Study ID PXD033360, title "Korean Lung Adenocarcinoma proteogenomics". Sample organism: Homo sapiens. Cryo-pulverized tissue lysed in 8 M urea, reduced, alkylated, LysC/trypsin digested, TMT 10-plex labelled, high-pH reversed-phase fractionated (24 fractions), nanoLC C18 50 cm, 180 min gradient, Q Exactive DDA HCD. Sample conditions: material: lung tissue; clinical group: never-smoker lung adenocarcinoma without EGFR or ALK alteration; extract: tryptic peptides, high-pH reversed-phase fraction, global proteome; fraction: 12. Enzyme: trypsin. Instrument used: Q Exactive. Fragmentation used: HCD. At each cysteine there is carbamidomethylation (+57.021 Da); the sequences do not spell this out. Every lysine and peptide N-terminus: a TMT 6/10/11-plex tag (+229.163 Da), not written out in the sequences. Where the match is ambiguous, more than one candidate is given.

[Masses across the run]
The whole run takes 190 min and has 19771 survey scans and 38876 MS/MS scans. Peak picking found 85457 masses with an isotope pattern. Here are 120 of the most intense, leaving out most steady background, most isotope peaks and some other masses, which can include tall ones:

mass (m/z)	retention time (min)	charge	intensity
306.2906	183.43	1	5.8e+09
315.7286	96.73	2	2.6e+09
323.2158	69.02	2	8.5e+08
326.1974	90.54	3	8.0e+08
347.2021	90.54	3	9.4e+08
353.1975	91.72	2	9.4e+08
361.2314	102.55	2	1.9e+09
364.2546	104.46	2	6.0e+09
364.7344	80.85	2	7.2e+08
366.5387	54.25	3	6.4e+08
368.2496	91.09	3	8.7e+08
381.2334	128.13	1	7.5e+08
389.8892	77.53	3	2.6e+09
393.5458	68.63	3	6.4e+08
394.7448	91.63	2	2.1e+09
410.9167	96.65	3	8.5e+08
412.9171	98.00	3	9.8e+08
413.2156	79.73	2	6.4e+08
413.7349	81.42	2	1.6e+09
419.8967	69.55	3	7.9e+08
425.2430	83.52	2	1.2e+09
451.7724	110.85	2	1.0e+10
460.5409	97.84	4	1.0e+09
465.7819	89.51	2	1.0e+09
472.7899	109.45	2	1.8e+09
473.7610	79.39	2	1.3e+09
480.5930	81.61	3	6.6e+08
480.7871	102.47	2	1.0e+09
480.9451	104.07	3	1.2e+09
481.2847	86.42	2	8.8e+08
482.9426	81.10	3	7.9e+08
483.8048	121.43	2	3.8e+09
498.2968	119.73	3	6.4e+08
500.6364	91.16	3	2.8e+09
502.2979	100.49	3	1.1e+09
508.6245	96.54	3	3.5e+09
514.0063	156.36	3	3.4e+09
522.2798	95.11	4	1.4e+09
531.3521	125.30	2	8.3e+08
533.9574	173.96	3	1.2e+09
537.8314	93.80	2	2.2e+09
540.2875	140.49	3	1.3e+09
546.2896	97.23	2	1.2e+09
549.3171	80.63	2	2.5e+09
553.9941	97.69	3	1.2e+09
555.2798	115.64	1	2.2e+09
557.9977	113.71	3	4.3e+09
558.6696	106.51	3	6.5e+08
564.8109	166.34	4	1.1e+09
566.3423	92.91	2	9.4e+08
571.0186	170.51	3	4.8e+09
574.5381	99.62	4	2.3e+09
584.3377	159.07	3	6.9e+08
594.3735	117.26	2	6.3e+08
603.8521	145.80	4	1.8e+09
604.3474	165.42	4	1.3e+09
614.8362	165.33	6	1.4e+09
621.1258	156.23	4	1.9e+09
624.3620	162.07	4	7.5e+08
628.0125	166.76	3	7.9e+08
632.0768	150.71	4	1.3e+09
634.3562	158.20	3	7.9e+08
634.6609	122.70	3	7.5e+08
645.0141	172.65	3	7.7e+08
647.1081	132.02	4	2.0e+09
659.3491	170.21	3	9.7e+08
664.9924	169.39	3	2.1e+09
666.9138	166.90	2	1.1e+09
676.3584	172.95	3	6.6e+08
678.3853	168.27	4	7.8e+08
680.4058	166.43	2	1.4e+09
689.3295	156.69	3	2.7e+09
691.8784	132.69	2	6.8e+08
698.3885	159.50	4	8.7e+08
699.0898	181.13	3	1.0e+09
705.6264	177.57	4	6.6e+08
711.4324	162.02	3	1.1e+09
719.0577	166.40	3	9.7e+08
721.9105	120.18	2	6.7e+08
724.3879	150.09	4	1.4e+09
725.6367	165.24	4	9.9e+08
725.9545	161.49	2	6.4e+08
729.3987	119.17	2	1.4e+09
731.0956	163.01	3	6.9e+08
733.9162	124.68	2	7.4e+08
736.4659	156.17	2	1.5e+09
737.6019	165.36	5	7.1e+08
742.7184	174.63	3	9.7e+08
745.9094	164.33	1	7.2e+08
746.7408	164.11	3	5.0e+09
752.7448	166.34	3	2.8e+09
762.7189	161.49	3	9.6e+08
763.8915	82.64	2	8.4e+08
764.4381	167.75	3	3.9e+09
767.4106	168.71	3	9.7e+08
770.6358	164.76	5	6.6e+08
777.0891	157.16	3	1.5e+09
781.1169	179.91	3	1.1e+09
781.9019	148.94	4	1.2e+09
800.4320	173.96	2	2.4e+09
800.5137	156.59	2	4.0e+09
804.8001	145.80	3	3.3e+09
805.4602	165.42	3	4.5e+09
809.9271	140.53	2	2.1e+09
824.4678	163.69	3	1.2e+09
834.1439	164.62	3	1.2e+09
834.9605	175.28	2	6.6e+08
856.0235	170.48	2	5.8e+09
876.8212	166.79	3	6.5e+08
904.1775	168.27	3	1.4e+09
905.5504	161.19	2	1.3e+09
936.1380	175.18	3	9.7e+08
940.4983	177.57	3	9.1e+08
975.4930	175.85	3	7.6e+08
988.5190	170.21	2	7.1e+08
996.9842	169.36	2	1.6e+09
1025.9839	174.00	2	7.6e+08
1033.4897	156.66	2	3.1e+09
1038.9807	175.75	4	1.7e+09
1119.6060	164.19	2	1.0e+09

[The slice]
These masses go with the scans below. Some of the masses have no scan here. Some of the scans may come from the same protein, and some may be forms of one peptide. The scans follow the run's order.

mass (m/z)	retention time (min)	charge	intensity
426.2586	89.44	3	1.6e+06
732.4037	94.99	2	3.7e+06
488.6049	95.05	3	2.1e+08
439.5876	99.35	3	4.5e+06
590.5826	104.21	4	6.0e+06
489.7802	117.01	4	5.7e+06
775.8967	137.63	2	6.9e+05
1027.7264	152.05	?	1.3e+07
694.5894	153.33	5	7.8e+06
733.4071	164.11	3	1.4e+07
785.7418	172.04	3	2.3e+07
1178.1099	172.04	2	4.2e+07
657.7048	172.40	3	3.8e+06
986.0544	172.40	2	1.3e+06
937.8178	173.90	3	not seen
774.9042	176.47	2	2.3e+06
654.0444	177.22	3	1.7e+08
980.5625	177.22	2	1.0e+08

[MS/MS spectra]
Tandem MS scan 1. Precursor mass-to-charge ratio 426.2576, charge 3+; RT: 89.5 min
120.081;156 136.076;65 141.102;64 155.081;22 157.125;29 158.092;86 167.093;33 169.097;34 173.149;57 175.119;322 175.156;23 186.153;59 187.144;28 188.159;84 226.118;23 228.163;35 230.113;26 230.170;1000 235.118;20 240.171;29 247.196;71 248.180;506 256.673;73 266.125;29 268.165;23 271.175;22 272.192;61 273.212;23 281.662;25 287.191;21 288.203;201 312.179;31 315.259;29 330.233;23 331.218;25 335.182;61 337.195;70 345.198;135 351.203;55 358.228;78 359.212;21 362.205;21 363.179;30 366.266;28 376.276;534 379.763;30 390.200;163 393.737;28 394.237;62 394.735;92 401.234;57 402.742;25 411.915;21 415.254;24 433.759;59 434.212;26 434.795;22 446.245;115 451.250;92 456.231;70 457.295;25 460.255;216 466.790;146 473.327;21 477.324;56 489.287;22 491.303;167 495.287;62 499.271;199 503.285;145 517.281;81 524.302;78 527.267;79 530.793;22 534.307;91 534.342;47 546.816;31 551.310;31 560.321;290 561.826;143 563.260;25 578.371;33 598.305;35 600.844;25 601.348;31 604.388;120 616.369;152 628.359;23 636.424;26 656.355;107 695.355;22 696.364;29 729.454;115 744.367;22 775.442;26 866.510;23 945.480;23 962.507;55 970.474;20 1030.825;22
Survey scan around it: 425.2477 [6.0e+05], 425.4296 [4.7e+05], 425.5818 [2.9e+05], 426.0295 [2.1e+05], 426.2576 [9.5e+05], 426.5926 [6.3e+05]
Peak assignments: 230.17 cleaved tag, 337.20 b4++, 345.20 b1, 376.28 y1, 393.74 b5++, 446.25 b2, 451.25 b6++, 466.79 y6++, 489.29 a3, 491.30 y2, 499.27 b3-H2O, 517.28 b3, 604.39 y3, 656.36 b4-NH3
Possible identities:
1. DTARLDK (confidence 0.85)
2. something else (confidence 0.15)
Protein: Cingulin (CGN, Q9P2M7)

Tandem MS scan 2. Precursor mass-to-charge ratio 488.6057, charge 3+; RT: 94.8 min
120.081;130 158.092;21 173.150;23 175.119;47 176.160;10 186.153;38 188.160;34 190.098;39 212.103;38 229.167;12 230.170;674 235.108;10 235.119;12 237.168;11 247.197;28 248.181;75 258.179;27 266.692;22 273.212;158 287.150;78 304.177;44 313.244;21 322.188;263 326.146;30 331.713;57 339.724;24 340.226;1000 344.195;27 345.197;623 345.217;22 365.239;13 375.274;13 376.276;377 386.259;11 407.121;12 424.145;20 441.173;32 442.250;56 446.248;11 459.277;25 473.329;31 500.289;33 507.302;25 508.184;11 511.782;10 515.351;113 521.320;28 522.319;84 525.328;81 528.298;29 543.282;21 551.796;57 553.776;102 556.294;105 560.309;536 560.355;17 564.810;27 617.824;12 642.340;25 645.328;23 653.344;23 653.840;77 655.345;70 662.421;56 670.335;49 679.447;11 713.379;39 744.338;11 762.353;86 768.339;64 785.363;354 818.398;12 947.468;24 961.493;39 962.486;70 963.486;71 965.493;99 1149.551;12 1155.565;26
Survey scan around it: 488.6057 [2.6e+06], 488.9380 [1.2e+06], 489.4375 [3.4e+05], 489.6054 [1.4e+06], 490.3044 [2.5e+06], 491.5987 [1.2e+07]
Peak assignments: 120.08 Imm-F, 212.10 int PN, 230.17 cleaved tag, 258.18 y2-NH3++, 266.69 y2++, 304.18 int FR, 326.15 int PNN, 331.71 y3-NH3++, 340.23 y3++, 345.20 b1, 376.28 y1, 441.17 int PNND, 442.25 b2, 446.25 y5-NH3++, 511.78 y6++, 515.35 y2-NH3, 528.30 a3, 551.80 y7-NH3++, 556.29 b3, 560.31 y7++, 642.34 a4, 662.42 y3-NH3, 670.34 b4, 679.45 y3, 744.34 int PNNDFR, 768.34 b5-NH3, 785.36 b5
Possible identities:
1. DPNNDFRK (confidence 0.99)
Protein: Thioredoxin domain-containing protein 17 (TXNDC17, Q9BRA2)

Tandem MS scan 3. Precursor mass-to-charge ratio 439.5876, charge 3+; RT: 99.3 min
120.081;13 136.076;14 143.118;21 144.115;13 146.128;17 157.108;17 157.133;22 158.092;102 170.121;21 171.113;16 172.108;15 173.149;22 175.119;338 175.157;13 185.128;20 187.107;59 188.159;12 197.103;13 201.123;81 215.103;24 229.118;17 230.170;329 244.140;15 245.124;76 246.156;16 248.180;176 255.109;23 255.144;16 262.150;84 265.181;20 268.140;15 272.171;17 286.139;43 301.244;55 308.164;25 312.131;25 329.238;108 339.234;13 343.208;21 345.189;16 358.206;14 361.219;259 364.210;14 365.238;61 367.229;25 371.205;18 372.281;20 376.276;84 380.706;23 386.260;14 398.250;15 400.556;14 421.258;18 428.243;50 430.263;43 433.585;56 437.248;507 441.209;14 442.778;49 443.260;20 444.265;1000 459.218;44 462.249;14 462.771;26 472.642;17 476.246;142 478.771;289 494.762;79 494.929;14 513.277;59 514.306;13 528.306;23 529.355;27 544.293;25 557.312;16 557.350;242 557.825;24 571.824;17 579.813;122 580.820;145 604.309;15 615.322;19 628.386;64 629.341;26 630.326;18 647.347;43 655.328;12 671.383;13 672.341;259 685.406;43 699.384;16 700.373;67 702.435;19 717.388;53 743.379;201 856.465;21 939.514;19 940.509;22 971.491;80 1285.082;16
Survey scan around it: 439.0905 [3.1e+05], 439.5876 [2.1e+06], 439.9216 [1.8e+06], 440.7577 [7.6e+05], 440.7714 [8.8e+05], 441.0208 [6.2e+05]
Peak assignments: 157.11 y1-H2O, 157.13 int IA-CO, 158.09 y1-NH3, 172.11 y3-H2O++, 175.12 y1, 185.13 int IA, 187.11 int VS, 201.12 int DI-CO, 215.10 int DV, 229.12 int DI, 230.17 cleaved tag, 244.14 y2-H2O, 245.12 y2-NH3, 262.15 y2, 301.24 a1, 308.16 y5-NH3++, 329.24 b1, 343.21 y3-H2O, 345.19 y6++, 361.22 y3, 371.21 int RDV, 380.71 y7++, 398.25 int IAGR, 421.26 b6++, 428.24 y8-H2O++, 433.59 parent-H2O+++, 437.25 y8++, 444.27 b2, 459.22 y4-NH3, 476.25 y4, 478.77 b7++, 494.76 y9++, 528.31 b8++, 529.36 a3, 557.35 b3, 571.82 b9++, 615.32 y5-NH3, 628.39 b4, 672.34 y6-NH3, 685.41 b5, 743.38 y7-NH3, 856.47 y8-NH3, 939.51 b7-NH3, 971.49 y9-NH3
Possible identities:
1. VDIAGRDVSR (confidence 0.99)
Protein: Beta-centractin (ACTR1B, P42025)

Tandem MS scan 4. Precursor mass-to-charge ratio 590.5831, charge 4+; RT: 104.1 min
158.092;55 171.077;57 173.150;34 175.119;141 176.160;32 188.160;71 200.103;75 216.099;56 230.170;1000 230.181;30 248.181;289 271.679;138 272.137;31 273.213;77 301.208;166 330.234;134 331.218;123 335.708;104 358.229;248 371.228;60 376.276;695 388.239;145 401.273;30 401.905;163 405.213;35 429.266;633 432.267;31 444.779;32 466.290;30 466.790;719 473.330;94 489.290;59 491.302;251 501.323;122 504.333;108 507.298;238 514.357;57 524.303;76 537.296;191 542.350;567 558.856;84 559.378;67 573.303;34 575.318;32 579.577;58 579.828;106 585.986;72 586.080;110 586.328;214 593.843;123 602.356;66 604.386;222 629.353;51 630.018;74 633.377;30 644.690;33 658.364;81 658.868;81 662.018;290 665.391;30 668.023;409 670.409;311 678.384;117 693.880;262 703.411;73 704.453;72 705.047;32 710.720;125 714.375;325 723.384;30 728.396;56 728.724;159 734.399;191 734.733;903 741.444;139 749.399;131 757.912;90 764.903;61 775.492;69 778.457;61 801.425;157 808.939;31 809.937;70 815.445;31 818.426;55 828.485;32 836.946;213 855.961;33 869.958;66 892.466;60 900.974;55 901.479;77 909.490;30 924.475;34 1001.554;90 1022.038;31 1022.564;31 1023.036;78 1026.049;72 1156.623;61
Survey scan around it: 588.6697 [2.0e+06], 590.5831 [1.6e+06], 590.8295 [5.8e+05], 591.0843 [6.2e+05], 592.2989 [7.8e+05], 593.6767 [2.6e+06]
Relative to scan 1, this peptide measures about 1082.55 Da heavier. The peaks in common include that scan's y1, y2, y3 and y6++.
Peak assignments: 200.10 int QA, 216.10 int SQ, 230.17 cleaved tag, 272.14 int RD, 330.23 a1, 358.23 b1, 376.28 y1, 401.27 a2, 401.91 y8+++, 429.27 b2, 466.79 y6++, 491.30 y2, 514.36 a3, 524.30 y7++, 542.35 b3, 585.99 b14+++, 586.08 parent-H2O++++, 586.33 parent-NH3++++, 593.84 y8-NH3++, 602.36 y8++, 604.39 y3, 658.36 y9-NH3++, 658.87 y9-NH3++ M+1, 662.02 b16+++, 670.41 b4, 693.88 y10-NH3++, 714.38 b11++, 741.44 b5, 757.91 y11-NH3++, 764.90 b12++, 801.43 y12-NH3++, 809.94 y12++, 828.49 b6, 836.95 y13-NH3++, 869.96 b14-NH3++, 900.97 y14-NH3++, 901.48 y14-NH3++ M+1, 909.49 y14++, 1001.55 y16++, 1156.62 b9
Possible identities:
1. QALQASQAERDTARLDK (confidence 0.99)
Protein: Cingulin (CGN, Q9P2M7)

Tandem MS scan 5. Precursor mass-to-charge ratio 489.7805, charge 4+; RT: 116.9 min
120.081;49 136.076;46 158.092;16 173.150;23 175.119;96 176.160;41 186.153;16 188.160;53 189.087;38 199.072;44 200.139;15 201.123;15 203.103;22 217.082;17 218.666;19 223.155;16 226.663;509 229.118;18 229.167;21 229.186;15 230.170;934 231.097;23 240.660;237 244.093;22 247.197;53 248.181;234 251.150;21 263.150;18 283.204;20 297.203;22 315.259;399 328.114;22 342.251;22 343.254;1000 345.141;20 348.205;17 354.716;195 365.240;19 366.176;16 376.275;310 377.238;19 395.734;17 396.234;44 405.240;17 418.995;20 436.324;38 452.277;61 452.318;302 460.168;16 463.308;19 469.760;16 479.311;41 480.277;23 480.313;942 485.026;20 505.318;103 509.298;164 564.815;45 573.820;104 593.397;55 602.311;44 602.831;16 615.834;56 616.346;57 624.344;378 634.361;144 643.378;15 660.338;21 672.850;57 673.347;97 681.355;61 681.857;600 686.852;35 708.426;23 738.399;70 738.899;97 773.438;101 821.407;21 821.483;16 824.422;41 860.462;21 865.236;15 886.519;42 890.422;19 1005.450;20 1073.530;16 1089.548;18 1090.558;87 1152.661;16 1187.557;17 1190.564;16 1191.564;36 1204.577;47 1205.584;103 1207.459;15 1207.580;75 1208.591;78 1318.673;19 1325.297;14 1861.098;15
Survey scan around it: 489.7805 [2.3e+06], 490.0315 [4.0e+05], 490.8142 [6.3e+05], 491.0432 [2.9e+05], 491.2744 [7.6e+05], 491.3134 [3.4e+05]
Peak assignments: 189.09 int DT-CO, 199.07 int DT-H2O, 201.12 int ID-CO, 203.10 int TE-CO, 217.08 int DT, 223.16 int HI-CO, 229.12 int ID, 230.17 cleaved tag, 231.10 int TE, 240.66 b2++, 244.09 int EN, 251.15 int HI, 297.20 b3++, 315.26 a1, 343.25 b1, 345.14 int TEN, 354.72 b4++, 366.18 int HID, 376.28 y1, 395.73 y4++, 396.23 b5-H2O++, 405.24 b5++, 452.28 y5++, 452.32 a2, 460.17 int DTEN, 469.76 b6++, 480.31 b2, 485.03 parent-H2O++++, 505.32 y2, 509.30 y6++, 564.82 y7-H2O++, 573.82 y7++, 593.40 b3, 615.83 y8-NH3++, 616.35 y3-H2O, 624.34 y8++, 634.36 y3, 672.85 y9-H2O++, 673.35 y9-NH3++, 681.86 y9++, 708.43 b4, 738.40 y10++, 738.90 y10++ M+1, 773.44 y4-NH3, 886.52 y5-NH3
Possible identities:
1. LHIDTENLREEK selected as M+1 (confidence 0.99)
Protein: Sarcolemmal membrane-associated protein (SLMAP, Q14BN4)

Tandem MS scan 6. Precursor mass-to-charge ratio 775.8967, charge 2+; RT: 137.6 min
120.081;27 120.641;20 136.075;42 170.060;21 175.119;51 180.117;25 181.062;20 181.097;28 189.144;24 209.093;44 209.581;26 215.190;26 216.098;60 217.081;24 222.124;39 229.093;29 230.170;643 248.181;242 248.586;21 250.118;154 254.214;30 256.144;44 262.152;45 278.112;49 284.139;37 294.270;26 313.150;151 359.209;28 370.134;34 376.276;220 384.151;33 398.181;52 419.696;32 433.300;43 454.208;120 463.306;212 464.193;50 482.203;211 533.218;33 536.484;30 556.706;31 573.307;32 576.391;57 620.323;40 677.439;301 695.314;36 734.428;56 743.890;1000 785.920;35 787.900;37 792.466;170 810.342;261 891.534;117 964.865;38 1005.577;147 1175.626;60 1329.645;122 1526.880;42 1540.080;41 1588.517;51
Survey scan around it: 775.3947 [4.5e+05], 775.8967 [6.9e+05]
Peak assignments: none made
Possible identities: none found

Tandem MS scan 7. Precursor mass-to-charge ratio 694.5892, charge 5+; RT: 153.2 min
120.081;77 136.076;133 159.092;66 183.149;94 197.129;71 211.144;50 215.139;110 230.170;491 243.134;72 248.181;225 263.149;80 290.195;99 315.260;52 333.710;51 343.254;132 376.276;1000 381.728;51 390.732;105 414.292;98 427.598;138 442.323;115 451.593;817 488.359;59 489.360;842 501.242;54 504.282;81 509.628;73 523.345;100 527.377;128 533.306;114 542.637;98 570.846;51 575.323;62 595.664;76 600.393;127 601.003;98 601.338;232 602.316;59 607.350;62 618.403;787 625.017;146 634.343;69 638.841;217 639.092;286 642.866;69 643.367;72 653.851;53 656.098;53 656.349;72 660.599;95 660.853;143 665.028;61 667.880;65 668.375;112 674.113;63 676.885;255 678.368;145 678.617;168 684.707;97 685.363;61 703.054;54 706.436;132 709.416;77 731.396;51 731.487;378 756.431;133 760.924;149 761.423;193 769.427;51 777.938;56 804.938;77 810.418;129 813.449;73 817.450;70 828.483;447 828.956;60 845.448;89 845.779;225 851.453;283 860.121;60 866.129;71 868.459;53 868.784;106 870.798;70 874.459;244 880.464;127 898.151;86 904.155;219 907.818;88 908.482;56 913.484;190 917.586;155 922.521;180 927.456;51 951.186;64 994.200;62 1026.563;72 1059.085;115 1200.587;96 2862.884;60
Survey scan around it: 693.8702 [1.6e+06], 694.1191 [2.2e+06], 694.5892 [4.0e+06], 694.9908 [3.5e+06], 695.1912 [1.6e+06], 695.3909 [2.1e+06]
Peak assignments: 159.09 Imm-W, 183.15 int PL-CO, 197.13 int LT-H2O, 211.14 int PL, 215.14 int LT, 230.17 cleaved tag, 243.13 int LE, 315.26 a1, 343.25 b1, 376.28 y1, 414.29 b2, 451.59 b9+++, 489.36 y2, 501.24 int TDRQ, 527.38 b3, 542.64 b12+++, 570.85 b7++, 600.39 y3-H2O, 618.40 y3, 667.88 b9-H2O++, 668.38 b9-NH3++, 676.89 b9++, 684.71 b16+++, 709.42 y10++, 731.49 y4, 769.43 b11-NH3++, 777.94 b11++, 804.94 b12-NH3++, 813.45 b12++, 817.45 y12++, 828.48 b5, 851.45 b20+++, 880.46 b21+++, 913.48 b22+++, 917.59 y6, 922.52 y14++, 951.19 b23+++, 994.20 b24+++, 1026.56 b16++, 1059.09 y17++
Possible identities:
1. LALWDRRPDTTAPLTDRQTDSVLELK (confidence 0.99)
Protein: Conserved oligomeric Golgi complex subunit 3 (COG3, Q96JB2)

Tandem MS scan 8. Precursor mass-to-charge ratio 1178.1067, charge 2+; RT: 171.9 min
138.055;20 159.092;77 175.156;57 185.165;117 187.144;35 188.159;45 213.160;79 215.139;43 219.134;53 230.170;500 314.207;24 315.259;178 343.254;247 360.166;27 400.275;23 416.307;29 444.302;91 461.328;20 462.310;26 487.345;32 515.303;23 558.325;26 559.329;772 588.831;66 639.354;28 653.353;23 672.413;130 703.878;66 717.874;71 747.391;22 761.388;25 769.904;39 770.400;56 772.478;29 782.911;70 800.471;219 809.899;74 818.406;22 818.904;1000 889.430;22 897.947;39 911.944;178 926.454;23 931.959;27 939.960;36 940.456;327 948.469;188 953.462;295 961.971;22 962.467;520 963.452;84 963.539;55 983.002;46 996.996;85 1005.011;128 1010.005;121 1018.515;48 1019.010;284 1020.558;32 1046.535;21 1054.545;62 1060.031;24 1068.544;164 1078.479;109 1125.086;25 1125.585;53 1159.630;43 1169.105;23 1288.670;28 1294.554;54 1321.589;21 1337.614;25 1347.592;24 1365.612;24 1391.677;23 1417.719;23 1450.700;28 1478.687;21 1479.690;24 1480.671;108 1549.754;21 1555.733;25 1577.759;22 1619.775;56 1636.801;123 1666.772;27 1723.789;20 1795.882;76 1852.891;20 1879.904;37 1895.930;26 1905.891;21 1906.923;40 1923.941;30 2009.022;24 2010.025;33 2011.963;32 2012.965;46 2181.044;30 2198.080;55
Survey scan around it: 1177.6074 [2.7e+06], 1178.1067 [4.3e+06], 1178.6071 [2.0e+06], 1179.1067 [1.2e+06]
Peak assignments: 159.09 Imm-W, 185.17 int IV-CO, 187.14 int TI-CO, 213.16 int IV, 215.14 int TI, 219.13 y2, 230.17 cleaved tag, 314.21 int TIV, 315.26 a1, 343.25 b1, 416.31 a2, 444.30 b2, 559.33 b3, 653.35 b9++, 672.41 b4, 717.87 b10++, 761.39 b11++, 772.48 a5, 800.47 b5, 809.90 b12-H2O++, 818.90 b12++, 911.94 b13++, 953.46 b14-H2O++, 962.47 b14++, 963.54 b6, 1010.01 b15-H2O++, 1019.01 b15++, 1020.56 b7, 1060.03 b16-NH3++, 1068.54 b16++, 1125.09 b17++, 1125.59 b17++ M+1, 1159.63 b8-NH3, 1288.67 b9-NH3, 1391.68 y12, 1417.72 b10-NH3, 1619.78 b12-NH3, 1636.80 b12, 1795.88 y15, 1895.93 a14, 1923.94 b14, 2011.96 y17, 2012.97 y17 M+1
Possible identities:
1. LTDIQYGREESDWTIVLS selected as M+1 (confidence 0.99)
Protein: Branched-chain-amino-acid aminotransferase, cytosolic (BCAT1, P54687)

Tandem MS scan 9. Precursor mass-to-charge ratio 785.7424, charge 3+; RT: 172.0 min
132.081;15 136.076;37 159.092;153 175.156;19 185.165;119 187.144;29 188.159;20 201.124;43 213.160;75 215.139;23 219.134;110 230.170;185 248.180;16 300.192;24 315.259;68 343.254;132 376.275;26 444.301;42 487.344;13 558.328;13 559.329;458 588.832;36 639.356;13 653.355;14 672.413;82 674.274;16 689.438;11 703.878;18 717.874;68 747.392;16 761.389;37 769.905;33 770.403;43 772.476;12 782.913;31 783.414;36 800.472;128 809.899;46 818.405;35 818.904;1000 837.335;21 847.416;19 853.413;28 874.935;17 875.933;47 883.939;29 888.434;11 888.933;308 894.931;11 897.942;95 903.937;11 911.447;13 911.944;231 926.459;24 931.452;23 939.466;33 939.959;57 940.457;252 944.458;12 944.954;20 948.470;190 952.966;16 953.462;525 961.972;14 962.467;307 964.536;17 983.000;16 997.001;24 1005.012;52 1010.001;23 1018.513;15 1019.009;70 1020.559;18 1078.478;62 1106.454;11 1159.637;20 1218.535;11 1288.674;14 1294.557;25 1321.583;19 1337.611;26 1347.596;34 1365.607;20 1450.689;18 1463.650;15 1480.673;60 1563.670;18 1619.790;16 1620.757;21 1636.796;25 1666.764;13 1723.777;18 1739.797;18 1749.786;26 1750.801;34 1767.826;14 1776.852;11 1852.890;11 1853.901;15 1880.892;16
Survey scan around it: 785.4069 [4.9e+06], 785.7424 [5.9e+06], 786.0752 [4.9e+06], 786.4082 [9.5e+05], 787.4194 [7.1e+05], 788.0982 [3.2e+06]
Peak assignments: 136.08 Imm-Y, 159.09 Imm-W, 185.17 int IV-CO, 187.14 int TI-CO, 201.12 y2-H2O, 213.16 int IV, 215.14 int TI, 219.13 y2, 230.17 cleaved tag, 300.19 y3-H2O, 315.26 a1, 343.25 b1, 444.30 b2, 559.33 b3, 588.83 b8++, 653.36 b9++, 672.41 b4, 717.87 b10++, 761.39 b11++, 772.48 a5, 800.47 b5, 809.90 b12-H2O++, 818.90 b12++, 911.94 b13++, 953.46 b14-H2O++, 962.47 b14++, 1010.00 b15-H2O++, 1019.01 b15++, 1020.56 b7, 1159.64 b8-NH3, 1288.67 b9-NH3, 1636.80 b12
Possible identities:
1. LTDIQYGREESDWTIVLS selected as M+1 (confidence 0.99)
Protein: Branched-chain-amino-acid aminotransferase, cytosolic (BCAT1, P54687)

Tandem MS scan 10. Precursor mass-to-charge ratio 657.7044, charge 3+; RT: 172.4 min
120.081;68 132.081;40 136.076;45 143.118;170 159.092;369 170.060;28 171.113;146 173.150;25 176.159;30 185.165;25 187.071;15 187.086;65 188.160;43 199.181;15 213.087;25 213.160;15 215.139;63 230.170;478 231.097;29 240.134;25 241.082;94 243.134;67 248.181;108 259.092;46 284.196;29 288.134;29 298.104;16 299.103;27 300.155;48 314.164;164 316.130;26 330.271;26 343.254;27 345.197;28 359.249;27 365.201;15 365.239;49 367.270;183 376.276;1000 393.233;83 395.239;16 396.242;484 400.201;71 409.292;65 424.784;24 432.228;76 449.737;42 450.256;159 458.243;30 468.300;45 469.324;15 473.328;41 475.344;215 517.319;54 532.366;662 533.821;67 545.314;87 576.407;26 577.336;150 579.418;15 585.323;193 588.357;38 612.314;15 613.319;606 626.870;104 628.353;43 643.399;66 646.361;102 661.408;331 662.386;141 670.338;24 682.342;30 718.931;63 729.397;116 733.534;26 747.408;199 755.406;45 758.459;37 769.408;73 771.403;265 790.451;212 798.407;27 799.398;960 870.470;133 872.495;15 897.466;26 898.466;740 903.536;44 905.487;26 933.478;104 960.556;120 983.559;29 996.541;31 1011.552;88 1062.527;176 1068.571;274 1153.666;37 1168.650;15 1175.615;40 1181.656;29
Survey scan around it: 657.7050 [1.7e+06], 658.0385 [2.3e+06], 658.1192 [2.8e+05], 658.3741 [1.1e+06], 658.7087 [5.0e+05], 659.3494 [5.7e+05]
Peak assignments: 136.08 Imm-Y, 143.12 int IG-CO, 159.09 Imm-W, 171.11 int IG, 185.17 int VI-CO, 187.07 int EG, 213.16 int VI, 215.14 int LE-CO, 230.17 cleaved tag, 231.10 int EE-CO, 241.08 int EE-H2O, 243.13 int LE, 259.09 int EE, 284.20 int IGL, 300.16 int GLE, 359.25 y1-NH3, 365.24 a1, 376.28 y1, 393.23 b1, 450.26 b2, 475.34 y2, 532.37 y3, 585.32 a3, 613.32 b3, 643.40 y4-H2O, 661.41 y4, 771.40 a4, 790.45 y5, 799.40 b4, 870.47 a5, 898.47 b5, 903.54 y6, 960.56 y7, 983.56 a6, 1011.55 b6, 1068.57 b7, 1153.67 a8, 1181.66 b8
Possible identities:
1. YGYWVIGLEEGVK (confidence 0.99)
Protein: Tripartite motif-containing protein 5 (TRIM5, Q9C035)

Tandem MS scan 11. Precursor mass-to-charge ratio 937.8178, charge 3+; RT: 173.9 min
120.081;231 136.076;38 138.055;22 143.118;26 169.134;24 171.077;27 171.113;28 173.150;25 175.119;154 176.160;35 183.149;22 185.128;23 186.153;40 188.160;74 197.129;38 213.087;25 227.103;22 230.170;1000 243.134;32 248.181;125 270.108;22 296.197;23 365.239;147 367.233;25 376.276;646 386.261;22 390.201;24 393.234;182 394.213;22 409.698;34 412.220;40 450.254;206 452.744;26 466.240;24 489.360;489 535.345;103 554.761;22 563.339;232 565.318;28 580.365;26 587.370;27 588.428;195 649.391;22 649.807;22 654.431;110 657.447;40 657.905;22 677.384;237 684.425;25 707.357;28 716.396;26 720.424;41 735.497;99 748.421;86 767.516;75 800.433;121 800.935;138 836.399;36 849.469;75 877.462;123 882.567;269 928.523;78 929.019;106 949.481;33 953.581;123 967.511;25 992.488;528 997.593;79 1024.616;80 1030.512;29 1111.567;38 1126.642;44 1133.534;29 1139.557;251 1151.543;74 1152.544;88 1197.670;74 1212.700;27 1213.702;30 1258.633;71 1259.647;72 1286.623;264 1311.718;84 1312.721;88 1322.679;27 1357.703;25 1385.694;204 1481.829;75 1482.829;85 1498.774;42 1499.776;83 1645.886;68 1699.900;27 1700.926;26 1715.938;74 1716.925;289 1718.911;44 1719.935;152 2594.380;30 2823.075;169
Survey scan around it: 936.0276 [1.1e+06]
Peak assignments: none made
Possible identities: unknown

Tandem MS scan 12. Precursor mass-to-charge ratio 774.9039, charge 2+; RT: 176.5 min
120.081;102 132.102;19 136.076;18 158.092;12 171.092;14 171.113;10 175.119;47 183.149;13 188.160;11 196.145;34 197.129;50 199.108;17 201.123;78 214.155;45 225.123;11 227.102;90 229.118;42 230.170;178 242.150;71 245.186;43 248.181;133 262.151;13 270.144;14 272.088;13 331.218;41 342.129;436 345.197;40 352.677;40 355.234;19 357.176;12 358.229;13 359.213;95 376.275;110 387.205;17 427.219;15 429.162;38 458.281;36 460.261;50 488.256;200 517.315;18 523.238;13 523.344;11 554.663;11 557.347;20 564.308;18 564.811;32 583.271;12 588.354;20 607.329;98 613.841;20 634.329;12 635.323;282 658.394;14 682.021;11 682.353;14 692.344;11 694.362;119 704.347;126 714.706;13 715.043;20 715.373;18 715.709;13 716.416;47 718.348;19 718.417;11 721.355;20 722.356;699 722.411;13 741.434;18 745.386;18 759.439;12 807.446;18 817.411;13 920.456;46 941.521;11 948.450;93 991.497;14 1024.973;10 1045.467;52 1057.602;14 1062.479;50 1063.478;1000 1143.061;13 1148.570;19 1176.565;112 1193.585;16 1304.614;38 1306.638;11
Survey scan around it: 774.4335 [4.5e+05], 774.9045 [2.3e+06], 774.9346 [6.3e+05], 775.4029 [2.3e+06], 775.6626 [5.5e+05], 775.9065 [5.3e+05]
Peak assignments: 120.08 Imm-F, 132.10 y1, 199.11 int PE-CO, 201.12 int DI-CO, 214.16 int IQ-CO, 227.10 int PE, 229.12 int DI, 230.17 cleaved tag, 242.15 int IQ, 245.19 y2, 331.22 a1, 342.13 int PED, 355.23 y3-H2O, 357.18 int DIQ, 359.21 b1, 429.16 int SPED, 460.26 a2, 488.26 b2, 583.27 int PEDIQ, 607.33 a3, 635.32 b3, 694.36 a4, 704.35 b4-H2O, 722.36 b4, 920.46 a6, 948.45 b6, 1045.47 b7-H2O, 1063.48 b7, 1148.57 a8, 1176.57 b8, 1304.61 b9
Possible identities:
1. EEFSPEDIQII (confidence 0.99)
Protein: Conserved oligomeric Golgi complex subunit 3 (COG3, Q96JB2)

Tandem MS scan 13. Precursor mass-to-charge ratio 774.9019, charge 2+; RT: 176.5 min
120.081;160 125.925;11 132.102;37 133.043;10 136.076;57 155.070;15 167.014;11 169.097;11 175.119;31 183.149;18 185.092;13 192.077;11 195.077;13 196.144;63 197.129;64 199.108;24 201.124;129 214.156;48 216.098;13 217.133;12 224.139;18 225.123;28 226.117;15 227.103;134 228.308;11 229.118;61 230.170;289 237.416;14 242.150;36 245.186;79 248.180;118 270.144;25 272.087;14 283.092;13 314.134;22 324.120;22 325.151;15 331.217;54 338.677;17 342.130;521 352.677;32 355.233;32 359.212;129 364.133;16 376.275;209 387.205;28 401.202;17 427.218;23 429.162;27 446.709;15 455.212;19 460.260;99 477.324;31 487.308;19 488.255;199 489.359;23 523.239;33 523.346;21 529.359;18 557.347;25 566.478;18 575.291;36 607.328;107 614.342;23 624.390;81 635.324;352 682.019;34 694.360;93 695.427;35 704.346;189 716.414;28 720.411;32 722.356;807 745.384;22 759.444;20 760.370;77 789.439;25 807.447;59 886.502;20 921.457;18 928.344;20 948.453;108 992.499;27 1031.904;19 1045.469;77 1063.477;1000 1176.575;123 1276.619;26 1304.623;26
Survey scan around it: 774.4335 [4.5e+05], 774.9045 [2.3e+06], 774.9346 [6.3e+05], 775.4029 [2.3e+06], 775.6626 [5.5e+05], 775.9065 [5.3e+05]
Same precursor as scan 12 and at about the same time. Recurring here: scan 12's b2, b3, b4, b6, b7, b9, y1 and y2.
Peak assignments: 120.08 Imm-F, 132.10 y1, 185.09 int SP, 199.11 int PE-CO, 201.12 int DI-CO, 214.16 int IQ-CO, 227.10 int PE, 229.12 int DI, 230.17 cleaved tag, 242.15 int IQ, 245.19 y2, 314.13 int SPE, 324.12 int PED-H2O, 331.22 a1, 342.13 int PED, 355.23 y3-H2O, 359.21 b1, 429.16 int SPED, 455.21 int PEDI, 460.26 a2, 488.26 b2, 607.33 a3, 635.32 b3, 694.36 a4, 704.35 b4-H2O, 722.36 b4, 948.45 b6, 1045.47 b7-H2O, 1063.48 b7, 1276.62 a9, 1304.62 b9
Possible identities:
1. EEFSPEDIQII (confidence 0.99)
Protein: Conserved oligomeric Golgi complex subunit 3 (COG3, Q96JB2)

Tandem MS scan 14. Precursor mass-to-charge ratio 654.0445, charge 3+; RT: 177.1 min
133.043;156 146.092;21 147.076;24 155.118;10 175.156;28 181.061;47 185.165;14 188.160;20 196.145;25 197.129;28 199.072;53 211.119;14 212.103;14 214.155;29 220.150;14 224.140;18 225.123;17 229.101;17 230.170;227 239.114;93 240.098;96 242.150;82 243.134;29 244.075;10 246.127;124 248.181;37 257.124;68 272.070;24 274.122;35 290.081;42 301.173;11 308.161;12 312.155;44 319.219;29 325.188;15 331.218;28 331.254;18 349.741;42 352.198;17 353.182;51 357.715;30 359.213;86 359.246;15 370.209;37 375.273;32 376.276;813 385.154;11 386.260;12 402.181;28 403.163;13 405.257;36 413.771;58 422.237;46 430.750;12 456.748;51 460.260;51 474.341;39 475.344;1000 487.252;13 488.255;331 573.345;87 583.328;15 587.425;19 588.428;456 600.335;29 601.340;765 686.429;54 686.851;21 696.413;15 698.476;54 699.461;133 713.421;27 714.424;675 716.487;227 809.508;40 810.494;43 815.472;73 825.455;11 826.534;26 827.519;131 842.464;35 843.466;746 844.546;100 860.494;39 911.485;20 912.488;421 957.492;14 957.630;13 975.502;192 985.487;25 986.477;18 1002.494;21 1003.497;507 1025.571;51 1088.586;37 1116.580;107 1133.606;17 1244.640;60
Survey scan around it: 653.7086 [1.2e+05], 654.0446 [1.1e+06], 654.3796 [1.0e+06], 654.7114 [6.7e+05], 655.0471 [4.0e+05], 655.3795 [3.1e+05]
Peak assignments: 133.04 Imm-C(cam), 214.16 int IQ-CO, 225.12 int EL-H2O, 230.17 cleaved tag, 242.15 int IQ, 243.13 int EL, 246.13 int CI-CO, 257.12 int QQ, 272.07 int EC-H2O, 274.12 int CI, 290.08 int EC, 331.22 a1, 359.21 b1, 359.25 y1-NH3, 370.21 int IQQ, 376.28 y1, 385.15 int LEC-H2O, 402.18 int CIQ, 403.16 int LEC, 460.26 a2, 475.34 y2, 488.26 b2, 573.35 a3, 583.33 b3-H2O, 588.43 y3, 601.34 b3, 686.43 a4, 696.41 b4-H2O, 698.48 y4-H2O, 699.46 y4-NH3, 714.42 b4, 716.49 y4, 815.47 a5, 825.46 b5-H2O, 827.52 y5-NH3, 843.47 b5, 844.55 y5, 957.63 y6, 975.50 a6, 985.49 b6-H2O, 1003.50 b6, 1088.59 a7, 1116.58 b7, 1244.64 b8
Possible identities:
1. EELLECIQQLVK (confidence 0.99)
Protein: Branched-chain-amino-acid aminotransferase, cytosolic (BCAT1, P54687)

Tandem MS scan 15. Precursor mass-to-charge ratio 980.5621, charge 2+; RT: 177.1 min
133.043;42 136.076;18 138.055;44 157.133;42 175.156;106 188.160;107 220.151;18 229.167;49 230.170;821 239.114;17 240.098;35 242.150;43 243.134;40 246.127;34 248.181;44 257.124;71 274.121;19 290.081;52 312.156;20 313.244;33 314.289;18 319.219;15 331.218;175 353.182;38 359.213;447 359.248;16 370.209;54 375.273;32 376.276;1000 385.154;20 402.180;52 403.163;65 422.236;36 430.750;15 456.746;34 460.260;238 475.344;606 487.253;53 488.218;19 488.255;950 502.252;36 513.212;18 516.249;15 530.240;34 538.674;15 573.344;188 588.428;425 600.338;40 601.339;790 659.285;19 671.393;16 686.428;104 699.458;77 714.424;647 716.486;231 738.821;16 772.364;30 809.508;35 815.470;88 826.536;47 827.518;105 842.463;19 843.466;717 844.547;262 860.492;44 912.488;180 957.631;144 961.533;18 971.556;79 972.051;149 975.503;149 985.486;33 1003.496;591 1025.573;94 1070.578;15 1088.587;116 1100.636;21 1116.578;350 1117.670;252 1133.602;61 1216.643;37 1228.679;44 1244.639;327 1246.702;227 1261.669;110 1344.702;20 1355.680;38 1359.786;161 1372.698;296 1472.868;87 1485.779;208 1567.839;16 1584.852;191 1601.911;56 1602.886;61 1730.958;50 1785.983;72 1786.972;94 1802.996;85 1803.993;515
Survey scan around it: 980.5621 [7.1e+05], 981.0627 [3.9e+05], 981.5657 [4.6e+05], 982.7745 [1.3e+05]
Same neutral mass as scan 14, in a different charge state and at about the same time. The peaks in common include that scan's b7, b8, y1, y2, y3, y4, y5 and y6.
Peak assignments: 133.04 Imm-C(cam), 230.17 cleaved tag, 242.15 int IQ, 243.13 int EL, 246.13 int CI-CO, 257.12 int QQ, 274.12 int CI, 290.08 int EC, 331.22 a1, 359.21 b1, 359.25 y1-NH3, 370.21 int IQQ, 376.28 y1, 385.15 int LEC-H2O, 402.18 int CIQ, 403.16 int LEC, 460.26 a2, 475.34 y2, 488.26 b2, 516.25 int LLEC, 530.24 int CIQQ, 573.34 a3, 588.43 y3, 601.34 b3, 671.39 y9-H2O++, 686.43 a4, 699.46 y4-NH3, 714.42 b4, 716.49 y4, 815.47 a5, 827.52 y5-NH3, 843.47 b5, 844.55 y5, 957.63 y6, 971.56 parent-H2O++, 972.05 parent-NH3++, 975.50 a6, 985.49 b6-H2O, 1003.50 b6, 1088.59 a7, 1100.64 y7-NH3, 1116.58 b7, 1216.64 a8, 1244.64 b8, 1246.70 y8, 1344.70 a9, 1355.68 b9-NH3, 1359.79 y9, 1372.70 b9, 1472.87 y10, 1485.78 b10, 1584.85 b11, 1601.91 y11
Possible identities:
1. EELLECIQQLVK (confidence 0.99)
Protein: Branched-chain-amino-acid aminotransferase, cytosolic (BCAT1, P54687)

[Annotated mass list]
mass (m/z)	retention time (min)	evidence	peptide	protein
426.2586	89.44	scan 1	DTARLDK	CGN
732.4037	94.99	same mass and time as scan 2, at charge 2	DPNNDFRK	TXNDC17
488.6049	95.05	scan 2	DPNNDFRK	TXNDC17
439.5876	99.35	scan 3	VDIAGRDVSR	ACTR1B
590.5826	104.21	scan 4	QALQASQAERDTARLDK	CGN
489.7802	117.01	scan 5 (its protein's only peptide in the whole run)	LHIDTENLREEK selected as M+1	SLMAP (rests on one peptide)
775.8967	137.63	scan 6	no label	-
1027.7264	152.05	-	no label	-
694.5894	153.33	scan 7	LALWDRRPDTTAPLTDRQTDSVLELK	COG3
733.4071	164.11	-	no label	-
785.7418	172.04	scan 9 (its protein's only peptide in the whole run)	LTDIQYGREESDWTIVLS selected as M+1	BCAT1 (rests on one peptide)
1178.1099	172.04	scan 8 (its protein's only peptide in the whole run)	LTDIQYGREESDWTIVLS selected as M+1	BCAT1 (rests on one peptide)
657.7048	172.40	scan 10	YGYWVIGLEEGVK	TRIM5
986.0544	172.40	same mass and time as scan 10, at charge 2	YGYWVIGLEEGVK	TRIM5
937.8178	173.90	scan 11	no label	-
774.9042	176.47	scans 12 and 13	EEFSPEDIQII	COG3
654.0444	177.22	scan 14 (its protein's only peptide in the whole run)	EELLECIQQLVK	BCAT1 (rests on one peptide)
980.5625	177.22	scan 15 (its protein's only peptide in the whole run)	EELLECIQQLVK	BCAT1 (rests on one peptide)

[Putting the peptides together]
- Scans 1 and 4: 2 peptides of Cingulin (CGN, Q9P2M7). These scans cover residues 920-936 of its 1203 residues.
- Scans 7, 12 and 13: 2 peptides of Conserved oligomeric Golgi complex subunit 3 (COG3, Q96JB2). These scans cover residues 22-47 and 802-812 of its 828 residues.
- Scans 8, 9, 14 and 15: 2 peptides of Branched-chain-amino-acid aminotransferase, cytosolic (BCAT1, P54687). These scans cover residues 135-146 and 369-386 of its 386 residues.